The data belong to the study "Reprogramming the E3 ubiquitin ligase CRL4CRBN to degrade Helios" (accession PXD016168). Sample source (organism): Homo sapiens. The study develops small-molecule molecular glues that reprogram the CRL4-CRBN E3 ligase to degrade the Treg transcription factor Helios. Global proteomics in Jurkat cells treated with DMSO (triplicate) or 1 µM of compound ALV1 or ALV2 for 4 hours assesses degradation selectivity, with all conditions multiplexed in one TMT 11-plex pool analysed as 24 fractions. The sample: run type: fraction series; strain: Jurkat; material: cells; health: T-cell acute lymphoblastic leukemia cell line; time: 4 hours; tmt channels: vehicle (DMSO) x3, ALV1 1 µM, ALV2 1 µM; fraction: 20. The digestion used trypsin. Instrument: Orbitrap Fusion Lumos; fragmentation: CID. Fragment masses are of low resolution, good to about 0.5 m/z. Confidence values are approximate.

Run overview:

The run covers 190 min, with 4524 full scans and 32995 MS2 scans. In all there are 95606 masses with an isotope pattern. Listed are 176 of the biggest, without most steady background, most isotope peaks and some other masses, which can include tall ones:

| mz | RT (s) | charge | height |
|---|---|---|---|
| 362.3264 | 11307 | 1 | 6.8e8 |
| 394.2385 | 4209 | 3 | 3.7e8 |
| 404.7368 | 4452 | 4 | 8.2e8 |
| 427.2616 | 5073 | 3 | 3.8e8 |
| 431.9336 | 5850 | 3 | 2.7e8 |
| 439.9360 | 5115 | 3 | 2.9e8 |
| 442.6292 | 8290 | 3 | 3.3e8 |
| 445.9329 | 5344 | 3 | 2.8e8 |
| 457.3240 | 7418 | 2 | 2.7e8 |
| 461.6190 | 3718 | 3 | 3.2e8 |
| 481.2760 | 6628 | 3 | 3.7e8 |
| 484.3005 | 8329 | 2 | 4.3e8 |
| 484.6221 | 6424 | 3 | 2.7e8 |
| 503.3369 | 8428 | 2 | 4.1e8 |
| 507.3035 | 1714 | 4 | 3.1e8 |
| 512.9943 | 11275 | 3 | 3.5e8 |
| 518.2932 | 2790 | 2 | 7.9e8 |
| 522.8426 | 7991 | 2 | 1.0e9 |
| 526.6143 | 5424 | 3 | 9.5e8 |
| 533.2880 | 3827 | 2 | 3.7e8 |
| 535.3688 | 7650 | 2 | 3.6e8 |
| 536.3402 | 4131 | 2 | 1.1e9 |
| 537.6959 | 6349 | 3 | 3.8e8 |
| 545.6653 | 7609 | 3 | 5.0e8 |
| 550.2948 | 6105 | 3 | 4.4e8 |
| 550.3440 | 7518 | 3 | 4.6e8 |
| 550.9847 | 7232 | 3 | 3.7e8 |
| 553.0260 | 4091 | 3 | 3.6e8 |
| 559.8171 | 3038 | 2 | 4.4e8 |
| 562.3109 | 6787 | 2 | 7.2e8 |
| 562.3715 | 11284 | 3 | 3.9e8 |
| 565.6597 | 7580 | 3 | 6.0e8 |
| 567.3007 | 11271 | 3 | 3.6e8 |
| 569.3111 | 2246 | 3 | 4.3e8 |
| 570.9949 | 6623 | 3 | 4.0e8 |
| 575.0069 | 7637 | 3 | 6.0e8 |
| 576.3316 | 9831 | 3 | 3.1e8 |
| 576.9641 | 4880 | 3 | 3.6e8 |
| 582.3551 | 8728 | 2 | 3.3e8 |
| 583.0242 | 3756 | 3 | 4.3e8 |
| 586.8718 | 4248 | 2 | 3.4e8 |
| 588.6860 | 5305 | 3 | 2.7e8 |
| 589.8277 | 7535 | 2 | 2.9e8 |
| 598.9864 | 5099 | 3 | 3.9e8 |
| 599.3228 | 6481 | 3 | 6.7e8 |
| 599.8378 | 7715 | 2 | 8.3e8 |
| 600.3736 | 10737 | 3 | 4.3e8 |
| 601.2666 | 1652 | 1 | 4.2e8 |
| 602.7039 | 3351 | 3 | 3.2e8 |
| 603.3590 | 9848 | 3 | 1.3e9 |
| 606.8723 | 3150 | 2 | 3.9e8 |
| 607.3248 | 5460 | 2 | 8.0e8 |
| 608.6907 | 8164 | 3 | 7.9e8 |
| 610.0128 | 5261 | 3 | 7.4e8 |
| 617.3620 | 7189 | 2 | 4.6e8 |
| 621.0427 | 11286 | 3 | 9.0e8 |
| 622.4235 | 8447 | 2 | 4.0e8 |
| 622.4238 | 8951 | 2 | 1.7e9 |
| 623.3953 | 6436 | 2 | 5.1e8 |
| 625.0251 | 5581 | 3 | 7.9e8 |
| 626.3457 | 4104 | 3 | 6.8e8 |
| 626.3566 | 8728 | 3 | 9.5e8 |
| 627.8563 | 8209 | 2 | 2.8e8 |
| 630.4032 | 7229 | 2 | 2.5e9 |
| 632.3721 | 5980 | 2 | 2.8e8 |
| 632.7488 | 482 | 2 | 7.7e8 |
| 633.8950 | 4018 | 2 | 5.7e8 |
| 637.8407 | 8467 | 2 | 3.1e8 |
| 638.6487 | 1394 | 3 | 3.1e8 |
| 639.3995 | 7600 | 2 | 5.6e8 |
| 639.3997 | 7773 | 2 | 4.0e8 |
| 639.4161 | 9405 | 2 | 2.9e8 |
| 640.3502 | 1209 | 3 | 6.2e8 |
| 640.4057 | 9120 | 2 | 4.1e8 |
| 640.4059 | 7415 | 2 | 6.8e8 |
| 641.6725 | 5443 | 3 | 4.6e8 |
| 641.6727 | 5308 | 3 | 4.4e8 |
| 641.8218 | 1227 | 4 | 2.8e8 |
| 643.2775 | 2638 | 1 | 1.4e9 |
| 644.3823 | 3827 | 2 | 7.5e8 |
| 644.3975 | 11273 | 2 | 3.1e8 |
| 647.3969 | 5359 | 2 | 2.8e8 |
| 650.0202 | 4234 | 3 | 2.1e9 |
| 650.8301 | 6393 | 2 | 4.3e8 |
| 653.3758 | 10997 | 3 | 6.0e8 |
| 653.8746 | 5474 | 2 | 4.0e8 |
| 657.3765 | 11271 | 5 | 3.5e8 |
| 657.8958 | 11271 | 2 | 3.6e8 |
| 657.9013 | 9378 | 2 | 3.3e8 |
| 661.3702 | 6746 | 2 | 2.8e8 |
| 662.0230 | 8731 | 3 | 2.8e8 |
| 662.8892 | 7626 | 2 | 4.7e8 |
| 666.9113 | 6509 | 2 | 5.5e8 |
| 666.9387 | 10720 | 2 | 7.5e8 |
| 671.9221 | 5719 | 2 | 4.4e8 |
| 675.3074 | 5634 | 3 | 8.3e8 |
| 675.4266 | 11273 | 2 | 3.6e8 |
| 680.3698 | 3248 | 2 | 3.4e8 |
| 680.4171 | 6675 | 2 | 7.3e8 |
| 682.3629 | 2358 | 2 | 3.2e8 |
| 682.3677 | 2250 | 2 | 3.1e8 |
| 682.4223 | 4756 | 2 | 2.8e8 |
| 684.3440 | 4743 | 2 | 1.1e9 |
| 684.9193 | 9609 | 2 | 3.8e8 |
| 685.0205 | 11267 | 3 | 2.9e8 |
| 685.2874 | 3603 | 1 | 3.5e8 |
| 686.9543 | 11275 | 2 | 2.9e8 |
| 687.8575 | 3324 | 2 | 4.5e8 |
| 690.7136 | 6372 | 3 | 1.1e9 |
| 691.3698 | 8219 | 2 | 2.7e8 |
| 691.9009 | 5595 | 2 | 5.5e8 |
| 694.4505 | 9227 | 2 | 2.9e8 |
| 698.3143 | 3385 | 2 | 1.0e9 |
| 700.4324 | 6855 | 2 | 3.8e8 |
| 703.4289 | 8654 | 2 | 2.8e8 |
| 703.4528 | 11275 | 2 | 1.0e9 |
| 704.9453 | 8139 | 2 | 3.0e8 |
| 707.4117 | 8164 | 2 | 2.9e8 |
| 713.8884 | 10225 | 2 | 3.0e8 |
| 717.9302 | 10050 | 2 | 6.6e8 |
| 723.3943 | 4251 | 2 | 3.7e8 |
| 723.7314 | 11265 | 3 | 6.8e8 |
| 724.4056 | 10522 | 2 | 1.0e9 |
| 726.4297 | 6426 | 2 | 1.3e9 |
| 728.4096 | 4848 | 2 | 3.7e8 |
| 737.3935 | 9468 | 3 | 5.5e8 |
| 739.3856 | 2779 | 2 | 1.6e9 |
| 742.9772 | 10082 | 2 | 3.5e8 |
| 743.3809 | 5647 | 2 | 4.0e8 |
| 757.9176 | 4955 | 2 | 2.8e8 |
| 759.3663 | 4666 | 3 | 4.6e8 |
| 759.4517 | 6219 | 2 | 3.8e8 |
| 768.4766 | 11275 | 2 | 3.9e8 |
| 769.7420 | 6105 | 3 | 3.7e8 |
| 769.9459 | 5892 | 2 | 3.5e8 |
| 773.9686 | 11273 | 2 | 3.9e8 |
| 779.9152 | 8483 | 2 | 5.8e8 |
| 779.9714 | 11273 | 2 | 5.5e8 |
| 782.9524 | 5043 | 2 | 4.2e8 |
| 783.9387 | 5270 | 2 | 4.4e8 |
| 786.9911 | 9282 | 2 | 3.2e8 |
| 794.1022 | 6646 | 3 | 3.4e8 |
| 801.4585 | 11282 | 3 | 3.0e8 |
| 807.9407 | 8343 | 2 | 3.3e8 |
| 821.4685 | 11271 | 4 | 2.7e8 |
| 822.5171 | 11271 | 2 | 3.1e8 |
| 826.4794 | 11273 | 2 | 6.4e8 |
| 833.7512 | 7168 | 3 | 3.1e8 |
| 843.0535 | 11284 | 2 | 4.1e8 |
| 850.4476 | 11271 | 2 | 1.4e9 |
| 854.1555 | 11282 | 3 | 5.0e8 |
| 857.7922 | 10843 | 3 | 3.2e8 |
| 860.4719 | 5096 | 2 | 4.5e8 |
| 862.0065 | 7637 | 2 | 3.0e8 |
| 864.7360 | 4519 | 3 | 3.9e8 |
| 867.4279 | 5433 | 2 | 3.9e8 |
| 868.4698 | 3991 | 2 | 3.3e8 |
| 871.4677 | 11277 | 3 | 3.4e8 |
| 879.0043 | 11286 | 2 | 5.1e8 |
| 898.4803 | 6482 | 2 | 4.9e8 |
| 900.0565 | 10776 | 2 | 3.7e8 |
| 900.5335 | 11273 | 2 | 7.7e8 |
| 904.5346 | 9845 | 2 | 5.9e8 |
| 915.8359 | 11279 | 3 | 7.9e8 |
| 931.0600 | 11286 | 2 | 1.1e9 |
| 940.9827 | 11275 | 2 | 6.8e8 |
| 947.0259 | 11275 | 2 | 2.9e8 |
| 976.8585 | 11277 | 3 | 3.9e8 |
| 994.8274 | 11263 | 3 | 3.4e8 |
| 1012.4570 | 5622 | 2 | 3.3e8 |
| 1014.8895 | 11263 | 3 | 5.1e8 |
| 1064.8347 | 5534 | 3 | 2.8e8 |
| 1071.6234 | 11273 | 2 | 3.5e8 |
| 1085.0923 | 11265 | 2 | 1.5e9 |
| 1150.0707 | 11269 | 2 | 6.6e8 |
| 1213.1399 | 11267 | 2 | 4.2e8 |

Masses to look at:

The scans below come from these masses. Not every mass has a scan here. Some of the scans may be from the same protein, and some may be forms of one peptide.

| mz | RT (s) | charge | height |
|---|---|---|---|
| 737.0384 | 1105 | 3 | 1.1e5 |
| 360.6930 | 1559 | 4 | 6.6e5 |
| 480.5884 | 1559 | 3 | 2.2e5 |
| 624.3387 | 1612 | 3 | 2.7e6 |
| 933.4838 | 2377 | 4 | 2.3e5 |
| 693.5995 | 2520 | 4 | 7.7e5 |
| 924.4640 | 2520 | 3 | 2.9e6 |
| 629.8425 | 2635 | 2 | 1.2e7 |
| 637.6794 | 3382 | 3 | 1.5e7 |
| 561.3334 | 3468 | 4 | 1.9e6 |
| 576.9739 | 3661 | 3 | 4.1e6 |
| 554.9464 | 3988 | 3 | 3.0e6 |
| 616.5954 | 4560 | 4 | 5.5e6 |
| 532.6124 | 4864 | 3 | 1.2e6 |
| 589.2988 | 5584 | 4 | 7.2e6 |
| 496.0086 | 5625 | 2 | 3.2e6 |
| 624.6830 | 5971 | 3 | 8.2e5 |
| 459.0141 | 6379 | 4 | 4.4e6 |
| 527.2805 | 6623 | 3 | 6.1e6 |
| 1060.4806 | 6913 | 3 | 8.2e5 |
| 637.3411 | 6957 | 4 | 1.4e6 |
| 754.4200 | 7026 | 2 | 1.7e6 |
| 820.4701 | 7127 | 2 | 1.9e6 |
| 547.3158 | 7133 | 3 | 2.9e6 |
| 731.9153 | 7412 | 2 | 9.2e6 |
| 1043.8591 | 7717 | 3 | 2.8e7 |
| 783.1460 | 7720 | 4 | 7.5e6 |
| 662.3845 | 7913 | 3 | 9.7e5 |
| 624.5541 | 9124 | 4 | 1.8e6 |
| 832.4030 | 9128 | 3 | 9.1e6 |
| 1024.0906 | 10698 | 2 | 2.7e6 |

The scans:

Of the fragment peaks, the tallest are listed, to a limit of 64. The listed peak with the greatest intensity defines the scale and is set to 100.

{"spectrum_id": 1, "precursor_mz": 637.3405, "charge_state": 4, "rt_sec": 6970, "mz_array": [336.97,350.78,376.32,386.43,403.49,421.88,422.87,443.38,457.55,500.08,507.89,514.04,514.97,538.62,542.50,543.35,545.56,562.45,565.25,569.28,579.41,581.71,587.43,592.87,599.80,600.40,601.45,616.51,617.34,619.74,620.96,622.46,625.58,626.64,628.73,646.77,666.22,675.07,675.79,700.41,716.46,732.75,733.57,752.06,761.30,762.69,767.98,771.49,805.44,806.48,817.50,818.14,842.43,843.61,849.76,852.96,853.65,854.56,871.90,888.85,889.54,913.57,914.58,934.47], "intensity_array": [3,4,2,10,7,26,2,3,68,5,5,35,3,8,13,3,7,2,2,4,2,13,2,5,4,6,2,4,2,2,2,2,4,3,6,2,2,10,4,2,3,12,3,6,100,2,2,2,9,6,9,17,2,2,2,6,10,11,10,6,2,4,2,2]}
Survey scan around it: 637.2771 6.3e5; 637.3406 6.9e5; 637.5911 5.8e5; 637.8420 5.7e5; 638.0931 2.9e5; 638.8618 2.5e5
Interpretation: (+229.16)-HEGFAAALGDGK(+229.16)EPEGIFSR - 0.99
Assigned peaks: 761.30 [y12(2+)], 457.55 [b7(2+)], 514.04 [b8(2+)], 421.88 [b6(2+)], 581.71 [b13(3+)], 542.50 [b9(2+)], 732.75 [y11(2+)], 386.43 [b5(2+)], 871.90 [b13(2+)], 675.07 [y10(2+)], 805.44 [y7], 817.50 [y13(2+)], 852.96 [y14(2+)], 806.48 [y7 iso1], 913.57 [b7], 914.58 [b7 iso1], 771.49 [b5], 842.43 [b6]

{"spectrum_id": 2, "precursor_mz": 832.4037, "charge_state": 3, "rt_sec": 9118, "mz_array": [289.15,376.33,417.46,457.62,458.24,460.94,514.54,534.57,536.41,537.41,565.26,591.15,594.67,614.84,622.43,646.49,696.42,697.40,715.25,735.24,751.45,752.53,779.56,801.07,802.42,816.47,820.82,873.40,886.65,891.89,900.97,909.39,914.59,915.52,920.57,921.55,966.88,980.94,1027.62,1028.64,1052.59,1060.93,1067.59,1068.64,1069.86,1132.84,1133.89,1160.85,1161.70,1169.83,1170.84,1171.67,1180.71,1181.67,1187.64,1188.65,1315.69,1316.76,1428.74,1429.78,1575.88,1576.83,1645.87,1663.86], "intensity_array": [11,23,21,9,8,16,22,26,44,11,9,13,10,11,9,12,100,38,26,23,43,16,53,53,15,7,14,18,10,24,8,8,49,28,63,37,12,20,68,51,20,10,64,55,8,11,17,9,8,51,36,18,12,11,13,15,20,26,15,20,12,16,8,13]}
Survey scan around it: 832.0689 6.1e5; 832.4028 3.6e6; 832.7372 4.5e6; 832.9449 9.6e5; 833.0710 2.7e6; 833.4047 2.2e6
Interpretation: (+229.16)-YTQEYIC(+57.02)QIFSHC(+57.02)C(+57.02)K(+229.16) - 0.99
Assigned peaks: 696.42 [y3], 1027.62 [b6], 1067.59 [y6], 920.57 [y5], 1068.64 [y6 iso1], 779.56 [b10-18(2+)], 1028.64 [b6 iso1], 914.59 [b5], 536.41 [y2], 751.45 [b4], 697.40 [y3 iso1], 921.55 [y5 iso1], 915.52 [b5 iso1], 534.57 [y6(2+)], 715.25 [b9(2+)], 376.33 [y1], 735.24 [y9(2+)], 514.54 [b6(2+)], 417.46 [y4(2+)], 1315.69 [b8], 980.94 [b13(2+)], 873.40 [y11(2+)], 752.53 [b4 iso1], 460.94 [y5(2+)], 1428.74 [b9], 591.15 [y7(2+)], 1187.64 [b7], 1575.88 [b10], 1180.71 [y7], 537.41 [y2 iso1], 1060.93 [b14(2+)], 594.67 [b7(2+)], 622.43 [b3], 1645.87 [b11-17], 816.47 [y4-17]

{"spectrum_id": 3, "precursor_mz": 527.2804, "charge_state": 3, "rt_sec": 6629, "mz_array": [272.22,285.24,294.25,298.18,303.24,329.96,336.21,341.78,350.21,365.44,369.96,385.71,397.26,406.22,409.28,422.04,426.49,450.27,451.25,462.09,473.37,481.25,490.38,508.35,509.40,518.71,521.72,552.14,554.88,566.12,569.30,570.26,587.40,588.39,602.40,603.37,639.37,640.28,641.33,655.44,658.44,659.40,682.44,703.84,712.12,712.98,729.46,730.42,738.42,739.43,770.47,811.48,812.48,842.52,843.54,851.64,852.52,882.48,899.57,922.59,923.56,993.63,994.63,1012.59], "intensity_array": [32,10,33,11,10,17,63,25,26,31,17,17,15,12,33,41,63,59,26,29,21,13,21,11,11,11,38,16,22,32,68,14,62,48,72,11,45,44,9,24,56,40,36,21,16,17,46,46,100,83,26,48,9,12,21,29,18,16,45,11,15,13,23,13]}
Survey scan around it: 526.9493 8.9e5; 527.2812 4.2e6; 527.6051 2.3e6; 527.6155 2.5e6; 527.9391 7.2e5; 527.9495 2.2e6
Interpretation: (+229.16)-DYMVLAAHFQR - 0.99
Assigned peaks: 738.42 [b4], 426.49 [b5(2+)], 587.40 [y4], 450.27 [y3], 658.44 [y5], 729.46 [y6], 639.37 [b3 or b9(2+)], 422.04 [y7(2+)], 521.72 [precursor-18(3+)], 294.25 [y4(2+)], 566.12 [b8(2+)], 365.44 [y6(2+)], 462.09 [b6(2+)], 851.64 [b5], 490.38 [b2-18], 852.52 [b5 iso1], 329.96 [y5(2+)], 993.63 [b7], 842.52 [y7], 922.59 [b6], 508.35 [b2], 285.24 [y2-18], 303.24 [y2]

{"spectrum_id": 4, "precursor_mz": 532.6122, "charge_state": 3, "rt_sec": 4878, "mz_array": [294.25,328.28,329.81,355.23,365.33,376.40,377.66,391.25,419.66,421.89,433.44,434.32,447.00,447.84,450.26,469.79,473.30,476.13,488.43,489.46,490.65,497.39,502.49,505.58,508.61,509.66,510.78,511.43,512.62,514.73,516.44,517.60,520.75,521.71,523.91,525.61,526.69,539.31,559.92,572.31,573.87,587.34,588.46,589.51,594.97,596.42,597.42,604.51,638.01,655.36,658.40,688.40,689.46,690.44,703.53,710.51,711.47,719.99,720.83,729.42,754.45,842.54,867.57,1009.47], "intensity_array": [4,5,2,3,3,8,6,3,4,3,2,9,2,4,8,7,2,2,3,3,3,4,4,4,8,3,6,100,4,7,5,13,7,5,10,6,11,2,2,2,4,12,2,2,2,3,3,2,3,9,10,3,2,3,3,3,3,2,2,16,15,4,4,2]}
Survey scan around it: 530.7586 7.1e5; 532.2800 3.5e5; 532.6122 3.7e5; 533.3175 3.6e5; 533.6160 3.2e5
Relative to scan 3, the neutral mass is about 16.00 Da heavier. Shared peaks include scan 3's y3, y4, y5, y5(2+), y6, y6(2+), y7 and y7(2+). Moved by the same mass, divided by the ion's charge: scan 3's b4 to 754.45, b5 to 867.57, b5(2+) to 434.32, b6(2+) to 469.79, b8(2+) to 573.87.
Interpretation: (+229.16)-DYM(+15.99)VLAAHFQR - 0.99
Assigned peaks: 729.42 [y6], 754.45 [b4], 587.34 [y4], 526.69 [precursor-18(3+)], 658.40 [y5], 434.32 [b5(2+)], 655.36 [b3], 450.26 [y3], 469.79 [b6(2+)], 573.87 [b8(2+)], 867.57 [b5], 842.54 [y7], 421.89 [y7(2+)], 365.33 [y6(2+)], 329.81 [y5(2+)], 588.46 [y4 iso1]

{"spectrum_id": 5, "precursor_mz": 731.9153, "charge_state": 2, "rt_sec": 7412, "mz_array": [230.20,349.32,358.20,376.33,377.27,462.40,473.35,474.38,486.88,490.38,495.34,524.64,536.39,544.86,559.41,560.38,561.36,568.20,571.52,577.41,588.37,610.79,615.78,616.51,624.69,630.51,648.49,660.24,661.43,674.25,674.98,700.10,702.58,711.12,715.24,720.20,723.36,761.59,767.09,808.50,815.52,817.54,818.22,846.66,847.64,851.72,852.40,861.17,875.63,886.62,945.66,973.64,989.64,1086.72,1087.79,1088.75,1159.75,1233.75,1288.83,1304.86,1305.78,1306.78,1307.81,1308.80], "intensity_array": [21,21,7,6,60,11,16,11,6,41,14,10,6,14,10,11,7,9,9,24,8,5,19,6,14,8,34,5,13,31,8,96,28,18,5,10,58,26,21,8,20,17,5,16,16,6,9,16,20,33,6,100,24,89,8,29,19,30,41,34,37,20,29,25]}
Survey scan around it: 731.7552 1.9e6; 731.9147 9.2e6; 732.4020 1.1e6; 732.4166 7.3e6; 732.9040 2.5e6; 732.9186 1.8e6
Interpretation: (+229.16)-FISALNNVAER - 0.99
Assigned peaks: 973.64 [y9], 1086.72 [y10], 377.27 [b1], 723.36 [precursor-18(2+)], 1288.83 [b10], 490.38 [b2], 648.49 [b4], 886.62 [y8], 1088.75 [b8], 702.58 [y6], 761.59 [b5], 989.64 [b7], 577.41 [b3], 349.32 [a1], 875.63 [b6], 815.52 [y7], 1159.75 [b9], 474.38 [y4], 462.40 [a2], 559.41 [b3-18], 630.51 [b4-18], 588.37 [y5], 1087.79 [y10 iso1], 358.20 [y3-17]

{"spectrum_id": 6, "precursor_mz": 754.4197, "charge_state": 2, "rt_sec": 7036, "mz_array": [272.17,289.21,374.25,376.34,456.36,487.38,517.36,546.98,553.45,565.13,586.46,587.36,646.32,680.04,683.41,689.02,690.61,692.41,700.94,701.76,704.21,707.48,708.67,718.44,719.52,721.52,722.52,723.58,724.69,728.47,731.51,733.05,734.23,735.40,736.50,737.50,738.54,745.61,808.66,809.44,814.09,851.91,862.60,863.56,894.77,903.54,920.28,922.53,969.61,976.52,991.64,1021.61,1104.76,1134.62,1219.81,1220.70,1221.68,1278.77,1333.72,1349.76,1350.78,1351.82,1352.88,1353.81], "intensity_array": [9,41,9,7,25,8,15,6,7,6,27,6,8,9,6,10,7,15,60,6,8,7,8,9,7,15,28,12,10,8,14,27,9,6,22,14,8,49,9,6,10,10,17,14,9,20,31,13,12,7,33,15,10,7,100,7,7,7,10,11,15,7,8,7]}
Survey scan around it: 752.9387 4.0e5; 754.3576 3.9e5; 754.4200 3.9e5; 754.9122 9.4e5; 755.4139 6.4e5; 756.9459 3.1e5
Interpretation: (+229.16)-GSIVYLEIDNR - 0.99
Assigned peaks: 1219.81 [b9], 745.61 [precursor-18(2+)], 289.21 [y2], 991.64 [b7], 586.46 [b4], 862.60 [b6], 721.52 [a5], 1021.61 [y8], 517.36 [y4], 731.51 [b5-18], 922.53 [y7], 1104.76 [b8], 1333.72 [b10], 374.25 [b2], 272.17 [y2-17], 646.32 [y5], 487.38 [b3], 1221.68 [y10], 1134.62 [y9], 1220.70 [b9 iso1], 587.36 [b4 iso1]

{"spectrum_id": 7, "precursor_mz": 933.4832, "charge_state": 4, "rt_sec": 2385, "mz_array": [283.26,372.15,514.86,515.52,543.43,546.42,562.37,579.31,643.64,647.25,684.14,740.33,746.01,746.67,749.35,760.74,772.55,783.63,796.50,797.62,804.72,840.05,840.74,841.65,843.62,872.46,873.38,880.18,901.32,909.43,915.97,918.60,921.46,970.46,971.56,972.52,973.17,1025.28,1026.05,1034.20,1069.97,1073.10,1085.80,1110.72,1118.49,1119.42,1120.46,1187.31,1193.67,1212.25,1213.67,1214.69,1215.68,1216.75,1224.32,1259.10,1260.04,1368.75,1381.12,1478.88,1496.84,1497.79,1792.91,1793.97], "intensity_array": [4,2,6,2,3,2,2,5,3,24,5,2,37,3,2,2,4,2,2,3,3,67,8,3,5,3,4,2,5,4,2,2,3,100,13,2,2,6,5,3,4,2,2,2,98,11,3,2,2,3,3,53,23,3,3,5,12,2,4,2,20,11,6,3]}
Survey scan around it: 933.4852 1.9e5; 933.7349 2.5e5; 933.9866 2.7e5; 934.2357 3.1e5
Interpretation: (+229.16)-EGVGEAAQGGEPGQPAQPPPQPHPPPPQQQHK(+229.16) - 0.99
Assigned peaks: 970.46 [y15(2+)], 1118.49 [y18(2+)], 840.05 [y21(3+)], 1214.69 [b11], 746.01 [y18(3+)], 1215.68 [b11 iso1], 1496.84 [b14], 1497.79 [b14 iso1], 1792.91 [b17], 1259.10 [y21(2+)], 843.62 [b7], 772.55 [b6], 1793.97 [b17 iso1], 643.64 [y9(2+)], 515.52 [b3], 1478.88 [b14-18], 1368.75 [b13]

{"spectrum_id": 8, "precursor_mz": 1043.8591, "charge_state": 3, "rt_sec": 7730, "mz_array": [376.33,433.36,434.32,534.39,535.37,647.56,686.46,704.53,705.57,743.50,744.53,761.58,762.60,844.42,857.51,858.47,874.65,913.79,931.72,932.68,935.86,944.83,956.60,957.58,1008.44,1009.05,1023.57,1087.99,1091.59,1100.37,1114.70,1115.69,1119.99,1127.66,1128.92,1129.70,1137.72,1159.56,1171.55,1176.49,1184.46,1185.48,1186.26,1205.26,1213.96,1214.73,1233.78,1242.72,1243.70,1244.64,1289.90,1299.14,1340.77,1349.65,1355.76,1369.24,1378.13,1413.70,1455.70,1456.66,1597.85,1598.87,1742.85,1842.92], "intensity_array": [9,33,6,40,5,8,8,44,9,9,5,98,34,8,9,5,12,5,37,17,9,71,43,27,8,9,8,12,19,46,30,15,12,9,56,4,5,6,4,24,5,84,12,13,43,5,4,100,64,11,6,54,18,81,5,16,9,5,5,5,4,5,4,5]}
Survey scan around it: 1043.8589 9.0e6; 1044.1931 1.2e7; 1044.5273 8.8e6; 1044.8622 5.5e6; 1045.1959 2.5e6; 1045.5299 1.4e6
Interpretation: (+229.16)-QGPSSGNVSAQPEEDEEDLGIGGLTGK(+229.16) - 0.99
Assigned peaks: 1242.72 [b11], 761.58 [y6], 1185.48 [b21(2+)], 944.83 [y16(2+)], 1243.70 [b11 iso1], 1128.92 [b20(2+)], 1100.37 [b19(2+)], 704.53 [y5], 956.60 [b8], 1213.96 [b22(2+)], 534.39 [y3], 931.72 [y8], 762.60 [y6 iso1], 433.36 [y2], 1114.70 [b10], 957.58 [b8 iso1], 932.68 [y8 iso1], 1115.69 [b10 iso1], 874.65 [y7], 1087.99 [y19(2+)], 705.57 [y5 iso1], 857.51 [b7], 743.50 [b6], 376.33 [y1], 1008.44 [y17(2+)], 647.56 [y4], 686.46 [b5], 434.32 [y2 iso1], 1289.90 [b24-18(2+)], 913.79 [y8-18], 535.37 [y3 iso1], 858.47 [b7 iso1], 1598.87 [b14 iso1], 1597.85 [b14]

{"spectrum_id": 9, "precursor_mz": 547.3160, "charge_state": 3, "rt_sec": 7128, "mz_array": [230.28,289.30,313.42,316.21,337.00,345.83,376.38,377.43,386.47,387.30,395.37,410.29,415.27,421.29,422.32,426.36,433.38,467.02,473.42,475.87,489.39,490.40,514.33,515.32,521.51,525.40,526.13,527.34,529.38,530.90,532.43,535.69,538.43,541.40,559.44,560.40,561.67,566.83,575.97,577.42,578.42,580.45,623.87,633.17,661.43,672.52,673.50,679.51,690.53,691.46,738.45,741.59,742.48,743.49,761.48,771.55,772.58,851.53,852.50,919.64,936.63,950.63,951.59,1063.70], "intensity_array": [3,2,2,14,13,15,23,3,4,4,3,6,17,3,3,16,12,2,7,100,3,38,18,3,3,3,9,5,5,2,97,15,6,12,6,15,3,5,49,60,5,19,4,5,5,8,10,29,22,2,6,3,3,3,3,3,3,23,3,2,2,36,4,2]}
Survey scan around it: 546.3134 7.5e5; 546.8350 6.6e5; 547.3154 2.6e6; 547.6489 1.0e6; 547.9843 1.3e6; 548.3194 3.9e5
Interpretation: (+229.16)-SYEELVLSNK(+229.16) - 0.99
Assigned peaks: 475.87 [b6(2+)], 532.43 [b7(2+)], 577.42 [y3], 575.97 [b8(2+)], 490.40 [y2], 950.63 [b6], 851.53 [b5], 376.38 [y1], 690.53 [y4], 426.36 [b5(2+)], 345.83 [y4(2+)], 560.40 [y3-17], 541.40 [precursor-18(3+)], 673.50 [y4-17], 672.52 [y4-18], 473.42 [y2-17], 738.45 [b4], 559.44 [y3-18], 578.42 [y3 iso1], 951.59 [b6 iso1], 772.58 [y5-17], 395.37 [y5(2+)], 852.50 [b5 iso1], 377.43 [y1 iso1], 771.55 [y5-18], 691.46 [y4 iso1], 1063.70 [b7]

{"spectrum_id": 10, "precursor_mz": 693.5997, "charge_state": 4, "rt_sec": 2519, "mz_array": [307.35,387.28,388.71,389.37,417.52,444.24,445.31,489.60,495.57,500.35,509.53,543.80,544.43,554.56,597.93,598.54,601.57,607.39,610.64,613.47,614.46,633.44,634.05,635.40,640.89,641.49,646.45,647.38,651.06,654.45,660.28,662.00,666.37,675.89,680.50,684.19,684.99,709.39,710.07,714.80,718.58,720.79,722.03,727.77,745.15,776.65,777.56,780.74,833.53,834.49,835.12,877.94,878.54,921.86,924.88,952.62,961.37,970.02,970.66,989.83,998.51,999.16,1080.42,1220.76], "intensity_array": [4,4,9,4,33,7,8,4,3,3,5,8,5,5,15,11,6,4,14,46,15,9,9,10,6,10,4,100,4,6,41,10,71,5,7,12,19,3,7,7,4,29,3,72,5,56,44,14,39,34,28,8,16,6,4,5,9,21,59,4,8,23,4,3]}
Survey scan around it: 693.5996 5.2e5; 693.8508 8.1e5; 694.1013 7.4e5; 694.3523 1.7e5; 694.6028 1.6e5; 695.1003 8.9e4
Interpretation: (+229.16)-TGGPAYGPSSDVSTASETESEK(+229.16)R - 0.99
Assigned peaks: 647.38 [y16(3+)], 727.77 [y11(2+)], 666.37 [y17(3+)], 776.65 [b6 or y20(3+)], 613.47 [b5], 660.28 [b12(2+)], 833.53 [b7], 417.52 [a3 or b7(2+)], 720.79 [y18(3+)], 970.02 [y16(2+)], 597.93 [y8(2+)], 614.46 [b5 iso1], 780.74 [b15-18(2+)], 610.64 [b11(2+)], 684.19 [y10(2+)], 633.44 [y9(2+)], 998.51 [y17(2+)], 445.31 [b3], 877.94 [y14(2+)], 921.86 [y15(2+)], 601.57 [b11-18(2+)], 554.56 [y7(2+)], 745.15 [b14-18(2+)], 651.06 [b12-18(2+)], 1080.42 [y18(2+)]

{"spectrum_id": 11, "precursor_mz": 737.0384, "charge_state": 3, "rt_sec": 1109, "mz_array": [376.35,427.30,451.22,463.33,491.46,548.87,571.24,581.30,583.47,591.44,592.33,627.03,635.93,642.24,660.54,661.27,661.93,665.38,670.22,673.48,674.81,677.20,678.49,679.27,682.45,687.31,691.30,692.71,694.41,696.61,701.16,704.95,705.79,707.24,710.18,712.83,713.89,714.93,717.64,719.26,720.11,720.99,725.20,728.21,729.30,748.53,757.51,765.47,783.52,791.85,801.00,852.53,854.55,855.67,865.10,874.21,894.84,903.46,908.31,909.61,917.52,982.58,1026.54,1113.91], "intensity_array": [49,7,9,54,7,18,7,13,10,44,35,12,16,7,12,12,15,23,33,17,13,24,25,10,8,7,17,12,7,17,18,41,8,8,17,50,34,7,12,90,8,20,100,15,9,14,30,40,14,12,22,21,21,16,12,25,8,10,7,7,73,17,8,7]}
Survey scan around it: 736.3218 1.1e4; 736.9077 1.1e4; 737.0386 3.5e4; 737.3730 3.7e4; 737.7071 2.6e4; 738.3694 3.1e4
Interpretation: (+229.16)-YSTTTAQNSSSSSSQSK(+229.16) - 0.99
Assigned peaks: 917.52 [b16(2+)], 463.33 [y2], 376.35 [y1], 591.44 [y3], 765.47 [y5], 757.51 [b13-18(2+)], 678.49 [y4], 874.21 [b15(2+)], 801.00 [b14-18(2+)], 852.53 [y6], 854.55 [b6], 982.58 [b7], 635.93 [b10(2+)], 783.52 [b5], 581.30 [b3], 865.10 [b15-18(2+)], 627.03 [b10-18(2+)], 583.47 [b9-18(2+)], 682.45 [b4], 1026.54 [y8]

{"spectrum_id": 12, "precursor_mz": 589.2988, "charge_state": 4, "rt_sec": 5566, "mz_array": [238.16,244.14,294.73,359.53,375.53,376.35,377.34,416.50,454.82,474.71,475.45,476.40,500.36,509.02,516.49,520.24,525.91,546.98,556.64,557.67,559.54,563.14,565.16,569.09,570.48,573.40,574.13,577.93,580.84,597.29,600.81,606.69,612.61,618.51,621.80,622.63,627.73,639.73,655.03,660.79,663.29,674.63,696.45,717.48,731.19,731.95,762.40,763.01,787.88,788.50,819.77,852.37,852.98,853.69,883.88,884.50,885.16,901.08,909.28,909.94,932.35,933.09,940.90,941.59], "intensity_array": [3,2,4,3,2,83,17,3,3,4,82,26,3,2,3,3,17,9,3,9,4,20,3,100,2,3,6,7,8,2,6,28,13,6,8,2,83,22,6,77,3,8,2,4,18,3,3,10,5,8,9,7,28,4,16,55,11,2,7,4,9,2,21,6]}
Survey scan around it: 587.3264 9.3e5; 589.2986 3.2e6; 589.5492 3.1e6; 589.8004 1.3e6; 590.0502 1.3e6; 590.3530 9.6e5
Interpretation: none found

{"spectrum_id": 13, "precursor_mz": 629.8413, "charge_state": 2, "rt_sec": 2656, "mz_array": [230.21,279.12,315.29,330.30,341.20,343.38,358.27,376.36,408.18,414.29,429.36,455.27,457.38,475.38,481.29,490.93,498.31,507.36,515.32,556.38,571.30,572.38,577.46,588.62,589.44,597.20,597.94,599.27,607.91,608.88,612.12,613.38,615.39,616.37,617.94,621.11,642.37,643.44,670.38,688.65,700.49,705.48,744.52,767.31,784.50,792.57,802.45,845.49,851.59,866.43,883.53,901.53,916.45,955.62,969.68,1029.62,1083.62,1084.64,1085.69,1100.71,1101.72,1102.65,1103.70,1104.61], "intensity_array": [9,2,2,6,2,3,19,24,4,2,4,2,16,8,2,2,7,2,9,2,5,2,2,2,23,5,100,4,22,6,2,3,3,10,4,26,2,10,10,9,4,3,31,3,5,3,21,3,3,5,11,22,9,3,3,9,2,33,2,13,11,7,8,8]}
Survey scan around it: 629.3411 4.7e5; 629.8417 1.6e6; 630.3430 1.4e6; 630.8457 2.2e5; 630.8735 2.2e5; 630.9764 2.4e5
Interpretation: (+229.16)-QVWTPQDR - 0.99
Assigned peaks: 1084.64 [b7], 744.52 [b4], 621.11 [precursor-18(2+)], 901.53 [y7], 802.45 [y6], 358.27 [b1], 457.38 [b2], 883.53 [y7-18], 643.44 [b3], 616.37 [y5], 515.32 [y4], 498.31 [y4-17], 330.30 [a1], 784.50 [y6-18], 599.27 [y5-17], 429.36 [a2], 969.68 [b6], 615.39 [a3], 1085.69 [b7 iso1]

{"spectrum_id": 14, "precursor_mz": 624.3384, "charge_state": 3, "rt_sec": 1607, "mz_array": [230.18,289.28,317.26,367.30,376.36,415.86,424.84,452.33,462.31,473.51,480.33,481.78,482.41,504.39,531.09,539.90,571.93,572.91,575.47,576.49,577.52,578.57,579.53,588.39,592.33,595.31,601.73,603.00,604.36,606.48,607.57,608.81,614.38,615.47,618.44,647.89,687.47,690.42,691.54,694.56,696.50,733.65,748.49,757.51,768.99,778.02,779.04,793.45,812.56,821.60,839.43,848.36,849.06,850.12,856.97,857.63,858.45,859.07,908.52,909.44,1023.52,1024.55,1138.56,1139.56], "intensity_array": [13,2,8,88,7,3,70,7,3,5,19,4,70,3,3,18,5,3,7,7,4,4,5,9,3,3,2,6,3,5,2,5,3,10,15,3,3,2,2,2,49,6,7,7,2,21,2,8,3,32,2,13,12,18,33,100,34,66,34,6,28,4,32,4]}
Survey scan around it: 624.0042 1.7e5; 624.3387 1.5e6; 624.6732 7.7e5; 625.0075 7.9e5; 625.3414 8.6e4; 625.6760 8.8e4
Interpretation: (+229.16)-SYPSEDDDK(+229.16)K(+229.16) - 0.99
Assigned peaks: 367.30 [y2(2+)], 482.41 [y4(2+)], 424.84 [y3(2+)], 696.50 [y8(2+)], 908.52 [b6], 1138.56 [b8], 1023.52 [b7], 778.02 [y9(2+)], 480.33 [b2], 539.90 [y5(2+)], 618.44 [precursor-18(3+)], 317.26 [b1], 793.45 [b5], 748.49 [b9(2+)], 452.33 [a2], 376.36 [y1], 733.65 [y2], 909.44 [b6 iso1], 1139.56 [b8 iso1], 1024.55 [b7 iso1], 462.31 [b2-18], 647.89 [y7(2+)], 604.36 [y6(2+)], 687.47 [y8-18(2+)], 289.28 [a1]

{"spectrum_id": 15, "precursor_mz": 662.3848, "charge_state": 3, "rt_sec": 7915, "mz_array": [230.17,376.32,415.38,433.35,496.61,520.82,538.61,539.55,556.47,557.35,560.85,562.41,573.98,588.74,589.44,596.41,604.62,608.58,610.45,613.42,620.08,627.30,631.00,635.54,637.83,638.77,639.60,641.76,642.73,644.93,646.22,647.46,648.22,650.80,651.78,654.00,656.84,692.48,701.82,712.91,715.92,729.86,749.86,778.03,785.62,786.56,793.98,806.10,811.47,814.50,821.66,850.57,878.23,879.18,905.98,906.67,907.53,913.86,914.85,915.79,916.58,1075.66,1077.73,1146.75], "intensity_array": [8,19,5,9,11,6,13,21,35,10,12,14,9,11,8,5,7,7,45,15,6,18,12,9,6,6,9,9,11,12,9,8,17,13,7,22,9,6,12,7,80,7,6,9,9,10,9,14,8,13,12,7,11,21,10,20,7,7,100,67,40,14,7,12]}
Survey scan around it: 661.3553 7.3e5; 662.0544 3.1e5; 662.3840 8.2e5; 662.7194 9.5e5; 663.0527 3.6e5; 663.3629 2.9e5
Interpretation: (+229.16)-GQFFTVYK(+229.16)PNIGR - 0.90
Assigned peaks: 556.47 [y5], 562.41 [b3], 588.74 [y8(2+)], 557.35 [y5 iso1], 905.98 [b12(2+)], 230.17 [y4(2+)], 712.91 [y10(2+)], 692.48 [b4-17], 415.38 [b2]

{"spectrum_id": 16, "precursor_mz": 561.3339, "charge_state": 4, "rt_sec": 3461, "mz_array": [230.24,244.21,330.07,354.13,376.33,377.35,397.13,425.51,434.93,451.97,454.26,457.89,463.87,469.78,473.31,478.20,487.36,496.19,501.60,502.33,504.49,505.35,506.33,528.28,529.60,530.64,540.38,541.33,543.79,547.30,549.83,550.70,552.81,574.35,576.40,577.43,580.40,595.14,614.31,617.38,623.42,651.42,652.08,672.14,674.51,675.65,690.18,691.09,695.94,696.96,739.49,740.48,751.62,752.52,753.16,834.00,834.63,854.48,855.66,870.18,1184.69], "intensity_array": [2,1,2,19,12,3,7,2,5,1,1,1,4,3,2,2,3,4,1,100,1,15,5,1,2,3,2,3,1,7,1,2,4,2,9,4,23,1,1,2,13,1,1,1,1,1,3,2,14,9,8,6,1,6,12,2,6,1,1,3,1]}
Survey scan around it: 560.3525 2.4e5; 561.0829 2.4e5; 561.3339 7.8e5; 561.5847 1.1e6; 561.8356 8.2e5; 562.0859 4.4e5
Interpretation: (+229.16)-K(+229.16)K(+229.16)DELSDYAEK(+229.16) - 0.99
Assigned peaks: 502.33 [b7(3+)], 580.40 [b9(3+)], 505.35 [y2], 623.42 [b10(3+)], 376.33 [y1], 576.40 [y3], 739.49 [y4], 752.52 [b7(2+)], 506.33 [y2 iso1], 552.81 [y10(3+)], 577.43 [y3 iso1], 530.64 [b3(2+)], 377.35 [y1 iso1], 487.36 [y2-18]

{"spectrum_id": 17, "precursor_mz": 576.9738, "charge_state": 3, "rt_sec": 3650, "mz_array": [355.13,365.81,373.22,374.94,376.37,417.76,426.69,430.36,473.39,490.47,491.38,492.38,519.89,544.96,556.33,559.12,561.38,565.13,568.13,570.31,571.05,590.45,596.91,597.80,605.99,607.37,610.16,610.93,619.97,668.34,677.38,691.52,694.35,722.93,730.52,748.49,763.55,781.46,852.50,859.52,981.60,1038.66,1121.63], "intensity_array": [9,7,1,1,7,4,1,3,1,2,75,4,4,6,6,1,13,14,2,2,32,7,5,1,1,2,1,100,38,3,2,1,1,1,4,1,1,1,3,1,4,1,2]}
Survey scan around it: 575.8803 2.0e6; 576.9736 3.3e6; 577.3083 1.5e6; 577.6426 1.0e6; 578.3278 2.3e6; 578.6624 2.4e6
Interpretation: (+229.16)-ETFSSAEGTVDK(+229.16) - 0.99
Assigned peaks: 610.93 [b10-18(2+)], 491.38 [y2], 619.97 [b10(2+)], 571.05 [precursor-18(3+)], 561.38 [b9-18(2+)], 590.45 [y3], 376.37 [y1], 981.60 [b7], 519.89 [b8(2+)], 417.76 [b6-18(2+)], 492.38 [y2 iso1], 730.52 [y5-18], 852.50 [b6], 668.34 [b11-18(2+)], 430.36 [y6-18(2+)], 570.31 [b9(2+)]

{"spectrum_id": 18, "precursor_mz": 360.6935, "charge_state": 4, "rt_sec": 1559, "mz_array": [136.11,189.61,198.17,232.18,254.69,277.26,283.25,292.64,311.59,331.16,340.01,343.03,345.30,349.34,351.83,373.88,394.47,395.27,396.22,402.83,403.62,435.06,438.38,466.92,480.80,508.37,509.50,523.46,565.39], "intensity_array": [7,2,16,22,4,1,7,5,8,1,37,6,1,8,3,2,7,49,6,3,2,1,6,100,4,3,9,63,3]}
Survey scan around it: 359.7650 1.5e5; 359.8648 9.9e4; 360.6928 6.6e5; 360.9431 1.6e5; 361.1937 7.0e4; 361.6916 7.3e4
Interpretation: (+229.16)-HNHWAGLYGR - 0.99
Assigned peaks: 466.92 [b6(2+)], 523.46 [b7(2+)], 395.27 [y3], 232.18 [y2], 198.17 [y3(2+)], 136.11 [imm(Y)], 283.25 [y5(2+)], 438.38 [b5(2+)], 396.22 [y3 iso1], 254.69 [y4(2+)], 565.39 [y5], 508.37 [y4]

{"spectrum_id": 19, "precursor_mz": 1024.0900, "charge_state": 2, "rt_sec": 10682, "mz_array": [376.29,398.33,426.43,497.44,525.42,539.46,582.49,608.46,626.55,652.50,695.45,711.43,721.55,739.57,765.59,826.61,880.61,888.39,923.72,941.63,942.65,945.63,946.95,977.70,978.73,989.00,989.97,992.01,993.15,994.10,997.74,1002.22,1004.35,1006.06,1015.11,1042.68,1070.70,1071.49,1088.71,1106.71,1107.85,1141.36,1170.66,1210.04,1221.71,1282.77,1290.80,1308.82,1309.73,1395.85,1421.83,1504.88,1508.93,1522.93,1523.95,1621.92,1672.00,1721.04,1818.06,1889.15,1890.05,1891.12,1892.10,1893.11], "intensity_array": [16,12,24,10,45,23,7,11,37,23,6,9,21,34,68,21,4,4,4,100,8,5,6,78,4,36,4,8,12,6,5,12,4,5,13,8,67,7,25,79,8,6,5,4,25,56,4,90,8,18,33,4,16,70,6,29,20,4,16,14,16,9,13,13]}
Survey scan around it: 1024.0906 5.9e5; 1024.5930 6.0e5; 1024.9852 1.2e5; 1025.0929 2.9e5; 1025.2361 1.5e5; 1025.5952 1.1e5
Interpretation: (+229.16)-PVVTISDEPDILYK(+229.16) - 0.99
Assigned peaks: 941.63 [b7], 1308.82 [y9], 1106.71 [y7], 977.70 [y6], 1522.93 [y11], 765.59 [y4], 1070.70 [b8], 1282.77 [b10], 525.42 [b3], 626.55 [b4], 739.57 [b5], 1421.83 [y10], 1621.92 [y12], 1221.71 [y8], 1088.71 [y7-18], 426.43 [b2], 539.46 [y2], 652.50 [y3], 721.55 [b5-18], 826.61 [b6], 1672.00 [b13], 1395.85 [b11], 376.29 [y1], 1508.93 [b12], 1015.11 [precursor-18(2+)], 398.33 [a2], 608.46 [b4-18], 497.44 [a3], 711.43 [y10(2+) or a5], 1309.73 [y9 iso1], 1107.85 [y7 iso1], 1042.68 [a8], 942.65 [b7 iso1], 1523.95 [y11 iso1], 923.72 [b7-18], 1721.04 [y13], 1504.88 [y11-18], 880.61 [y5], 1290.80 [y9-18], 978.73 [y6 iso1]

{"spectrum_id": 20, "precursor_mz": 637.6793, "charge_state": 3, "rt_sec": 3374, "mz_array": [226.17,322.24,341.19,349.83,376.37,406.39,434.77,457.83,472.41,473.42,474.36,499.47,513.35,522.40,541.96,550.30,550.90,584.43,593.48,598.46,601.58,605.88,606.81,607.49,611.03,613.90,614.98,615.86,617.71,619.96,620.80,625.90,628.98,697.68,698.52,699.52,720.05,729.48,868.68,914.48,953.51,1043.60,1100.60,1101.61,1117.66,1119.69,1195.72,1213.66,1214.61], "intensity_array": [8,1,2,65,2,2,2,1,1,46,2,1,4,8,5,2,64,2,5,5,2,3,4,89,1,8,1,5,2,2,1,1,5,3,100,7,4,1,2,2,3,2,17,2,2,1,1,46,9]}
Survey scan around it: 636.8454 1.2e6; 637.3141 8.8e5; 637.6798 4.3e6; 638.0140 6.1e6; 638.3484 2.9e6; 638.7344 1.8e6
Interpretation: (+229.16)-ASPEDGQEGLPQPK(+229.16) - 0.99
Assigned peaks: 698.52 [y4], 607.49 [b10(2+)], 349.83 [y4(2+)], 550.90 [b9(2+)], 473.42 [y2], 1213.66 [b10], 1100.60 [b9], 1214.61 [b10 iso1], 522.40 [b8(2+)], 699.52 [y4 iso1], 541.96 [b9-18(2+)], 598.46 [b10-18(2+)], 513.35 [b8-18(2+)], 720.05 [b12(2+)], 584.43 [y3-17], 474.36 [y2 iso1], 376.37 [y1], 914.48 [b7], 434.77 [y6(2+)], 868.68 [y6], 406.39 [y5(2+)], 601.58 [y3], 1043.60 [b8], 1101.61 [b9 iso1], 729.48 [b5]

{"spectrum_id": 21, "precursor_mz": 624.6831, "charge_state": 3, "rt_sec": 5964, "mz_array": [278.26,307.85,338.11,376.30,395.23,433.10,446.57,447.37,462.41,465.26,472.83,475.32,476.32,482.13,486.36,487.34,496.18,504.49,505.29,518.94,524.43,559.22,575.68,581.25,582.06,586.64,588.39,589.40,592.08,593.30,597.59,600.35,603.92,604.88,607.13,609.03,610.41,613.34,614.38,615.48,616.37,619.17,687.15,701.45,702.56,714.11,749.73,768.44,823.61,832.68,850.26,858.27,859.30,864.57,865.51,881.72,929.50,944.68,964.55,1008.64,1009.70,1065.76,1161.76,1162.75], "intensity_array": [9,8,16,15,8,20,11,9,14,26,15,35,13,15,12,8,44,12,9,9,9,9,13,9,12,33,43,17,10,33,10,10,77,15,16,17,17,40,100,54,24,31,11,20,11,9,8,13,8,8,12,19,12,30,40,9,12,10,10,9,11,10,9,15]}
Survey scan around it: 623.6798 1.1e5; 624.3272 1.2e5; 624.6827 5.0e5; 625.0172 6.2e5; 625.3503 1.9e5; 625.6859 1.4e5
Interpretation: (+229.16)-QQQPPTVYLLHYR - 0.99
Assigned peaks: 614.38 [b3], 588.39 [y4], 475.32 [y3], 586.64 [b8(2+)], 864.57 [y6], 701.45 [y5], 433.10 [y6(2+)], 589.40 [y4 iso1], 338.11 [y2], 476.32 [y3 iso1], 486.36 [b2], 702.56 [y5 iso1], 1161.76 [y9], 1008.64 [b7]

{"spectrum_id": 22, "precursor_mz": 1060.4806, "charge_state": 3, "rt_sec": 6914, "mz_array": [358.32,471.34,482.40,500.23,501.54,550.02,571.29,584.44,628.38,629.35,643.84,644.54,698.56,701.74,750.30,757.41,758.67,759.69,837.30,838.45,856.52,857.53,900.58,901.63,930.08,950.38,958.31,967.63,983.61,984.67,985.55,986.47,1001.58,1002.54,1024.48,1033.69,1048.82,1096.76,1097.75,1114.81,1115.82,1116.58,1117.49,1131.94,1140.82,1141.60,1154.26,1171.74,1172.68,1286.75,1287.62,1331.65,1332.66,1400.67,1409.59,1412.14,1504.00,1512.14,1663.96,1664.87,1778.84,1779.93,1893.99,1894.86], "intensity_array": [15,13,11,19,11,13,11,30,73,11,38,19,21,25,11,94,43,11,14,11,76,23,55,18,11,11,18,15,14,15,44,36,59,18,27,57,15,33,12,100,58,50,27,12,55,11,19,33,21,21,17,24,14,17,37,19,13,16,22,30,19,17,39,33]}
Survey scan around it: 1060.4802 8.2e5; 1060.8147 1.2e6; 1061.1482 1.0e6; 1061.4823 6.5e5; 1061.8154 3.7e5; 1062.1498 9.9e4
Interpretation: (+229.16)-QILNSDTIGC(+57.02)C(+57.02)GDDN(+0.98)GLMEVEGAHTSR - 0.90
Assigned peaks: 1114.81 [b8], 757.41 [y7], 856.52 [y8], 628.38 [y6], 1001.58 [b7], 1115.82 [b8 iso1], 1033.69 [y19(2+)], 1140.82 [y21(2+)], 900.58 [b6], 1116.58 [y10], 985.55 [y9], 758.67 [y14(2+)], 1893.99 [b15], 643.84 [y12(2+)], 1409.59 [b24(2+)], 1171.74 [b9], 1894.86 [b15 iso1], 1096.76 [b8-18], 584.44 [b3], 1117.49 [y10 iso1], 701.74 [y13(2+)], 1331.65 [b23-18(2+) or b10], 857.53 [y8 iso1], 1663.96 [b13], 1286.75 [y12], 1172.68 [b9 iso1], 698.56 [b4], 500.23 [y4], 1778.84 [b14], 901.63 [b6 iso1], 1002.54 [b7 iso1], 1287.62 [y12 iso1], 1779.93 [b14 iso1], 984.67 [b7-17], 358.32 [b1], 983.61 [b7-18], 471.34 [b2], 1097.75 [b8-18 iso1], 629.35 [y6 iso1], 501.54 [b7(2+)], 571.29 [y5], 482.40 [y4-18]

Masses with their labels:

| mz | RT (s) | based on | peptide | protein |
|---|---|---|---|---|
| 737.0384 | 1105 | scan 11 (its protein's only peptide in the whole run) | (+229.16)-YSTTTAQNSSSSSSQSK(+229.16) | SPRTN (rests on one peptide) |
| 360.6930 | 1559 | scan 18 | (+229.16)-HNHWAGLYGR | DNMT1 |
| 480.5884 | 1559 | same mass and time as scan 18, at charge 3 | (+229.16)-HNHWAGLYGR | DNMT1 |
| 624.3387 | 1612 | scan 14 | (+229.16)-SYPSEDDDK(+229.16)K(+229.16) | CBX1 |
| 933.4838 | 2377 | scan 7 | (+229.16)-EGVGEAAQGGEPGQPAQPPPQPHPPPPQQQHK(+229.16) | FNTA |
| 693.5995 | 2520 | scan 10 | (+229.16)-TGGPAYGPSSDVSTASETESEK(+229.16)R | FXR2 |
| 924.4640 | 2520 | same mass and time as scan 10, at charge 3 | (+229.16)-TGGPAYGPSSDVSTASETESEK(+229.16)R | FXR2 |
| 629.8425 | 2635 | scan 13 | (+229.16)-QVWTPQDR | MDN1 |
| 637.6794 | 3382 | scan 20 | (+229.16)-ASPEDGQEGLPQPK(+229.16) | CABIN1 |
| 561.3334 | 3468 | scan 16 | (+229.16)-K(+229.16)K(+229.16)DELSDYAEK(+229.16) | ATRX |
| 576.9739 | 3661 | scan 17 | (+229.16)-ETFSSAEGTVDK(+229.16) | ATRX |
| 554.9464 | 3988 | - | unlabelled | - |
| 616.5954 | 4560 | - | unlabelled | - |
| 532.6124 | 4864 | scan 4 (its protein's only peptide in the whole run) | (+229.16)-DYM(+15.99)VLAAHFQR | ZNF592 (rests on one peptide) |
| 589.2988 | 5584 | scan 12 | unlabelled | - |
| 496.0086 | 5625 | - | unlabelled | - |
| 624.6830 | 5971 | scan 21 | (+229.16)-QQQPPTVYLLHYR | CABIN1 |
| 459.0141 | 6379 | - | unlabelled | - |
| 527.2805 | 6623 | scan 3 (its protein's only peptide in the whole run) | (+229.16)-DYMVLAAHFQR | ZNF592 (rests on one peptide) |
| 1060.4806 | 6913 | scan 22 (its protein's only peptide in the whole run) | (+229.16)-QILNSDTIGC(+57.02)C(+57.02)GDDN(+0.98)GLMEVEGAHTSR | VIRMA (rests on one peptide) |
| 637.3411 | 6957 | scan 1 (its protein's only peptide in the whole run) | (+229.16)-HEGFAAALGDGK(+229.16)EPEGIFSR | MRPL20 (rests on one peptide) |
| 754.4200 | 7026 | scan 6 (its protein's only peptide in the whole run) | (+229.16)-GSIVYLEIDNR | NOTCH1 (rests on one peptide) |
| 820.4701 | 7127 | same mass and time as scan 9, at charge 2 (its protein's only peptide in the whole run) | (+229.16)-SYEELVLSNK(+229.16) | BRWD1 (rests on one peptide) |
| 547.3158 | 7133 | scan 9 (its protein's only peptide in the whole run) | (+229.16)-SYEELVLSNK(+229.16) | BRWD1 (rests on one peptide) |
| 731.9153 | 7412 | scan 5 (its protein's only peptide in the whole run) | (+229.16)-FISALNNVAER | MCM8 (rests on one peptide) |
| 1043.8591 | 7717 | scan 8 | (+229.16)-QGPSSGNVSAQPEEDEEDLGIGGLTGK(+229.16) | TUBGCP4 |
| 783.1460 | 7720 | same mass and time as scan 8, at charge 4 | (+229.16)-QGPSSGNVSAQPEEDEEDLGIGGLTGK(+229.16) | TUBGCP4 |
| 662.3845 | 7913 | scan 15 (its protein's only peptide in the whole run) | (+229.16)-GQFFTVYK(+229.16)PNIGR | SBNO2 (rests on one peptide) |
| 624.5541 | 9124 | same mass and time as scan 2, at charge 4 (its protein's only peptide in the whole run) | (+229.16)-YTQEYIC(+57.02)QIFSHC(+57.02)C(+57.02)K(+229.16) | ARMC8 (rests on one peptide) |
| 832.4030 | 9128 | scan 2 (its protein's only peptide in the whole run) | (+229.16)-YTQEYIC(+57.02)QIFSHC(+57.02)C(+57.02)K(+229.16) | ARMC8 (rests on one peptide) |
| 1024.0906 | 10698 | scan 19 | (+229.16)-PVVTISDEPDILYK(+229.16) | MRPS10 |

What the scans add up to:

- Scans 16 and 17: 2 peptides of Transcriptional regulator ATRX (ATRX, P46100). These scans cover residues 886-897 and 1056-1066 of its 2492 residues.
- Scans 20 and 21: 2 peptides of Calcineurin-binding protein cabin-1 (CABIN1, Q9Y6J0). These scans cover residues 1219-1231 and 1694-1707 of its 2220 residues.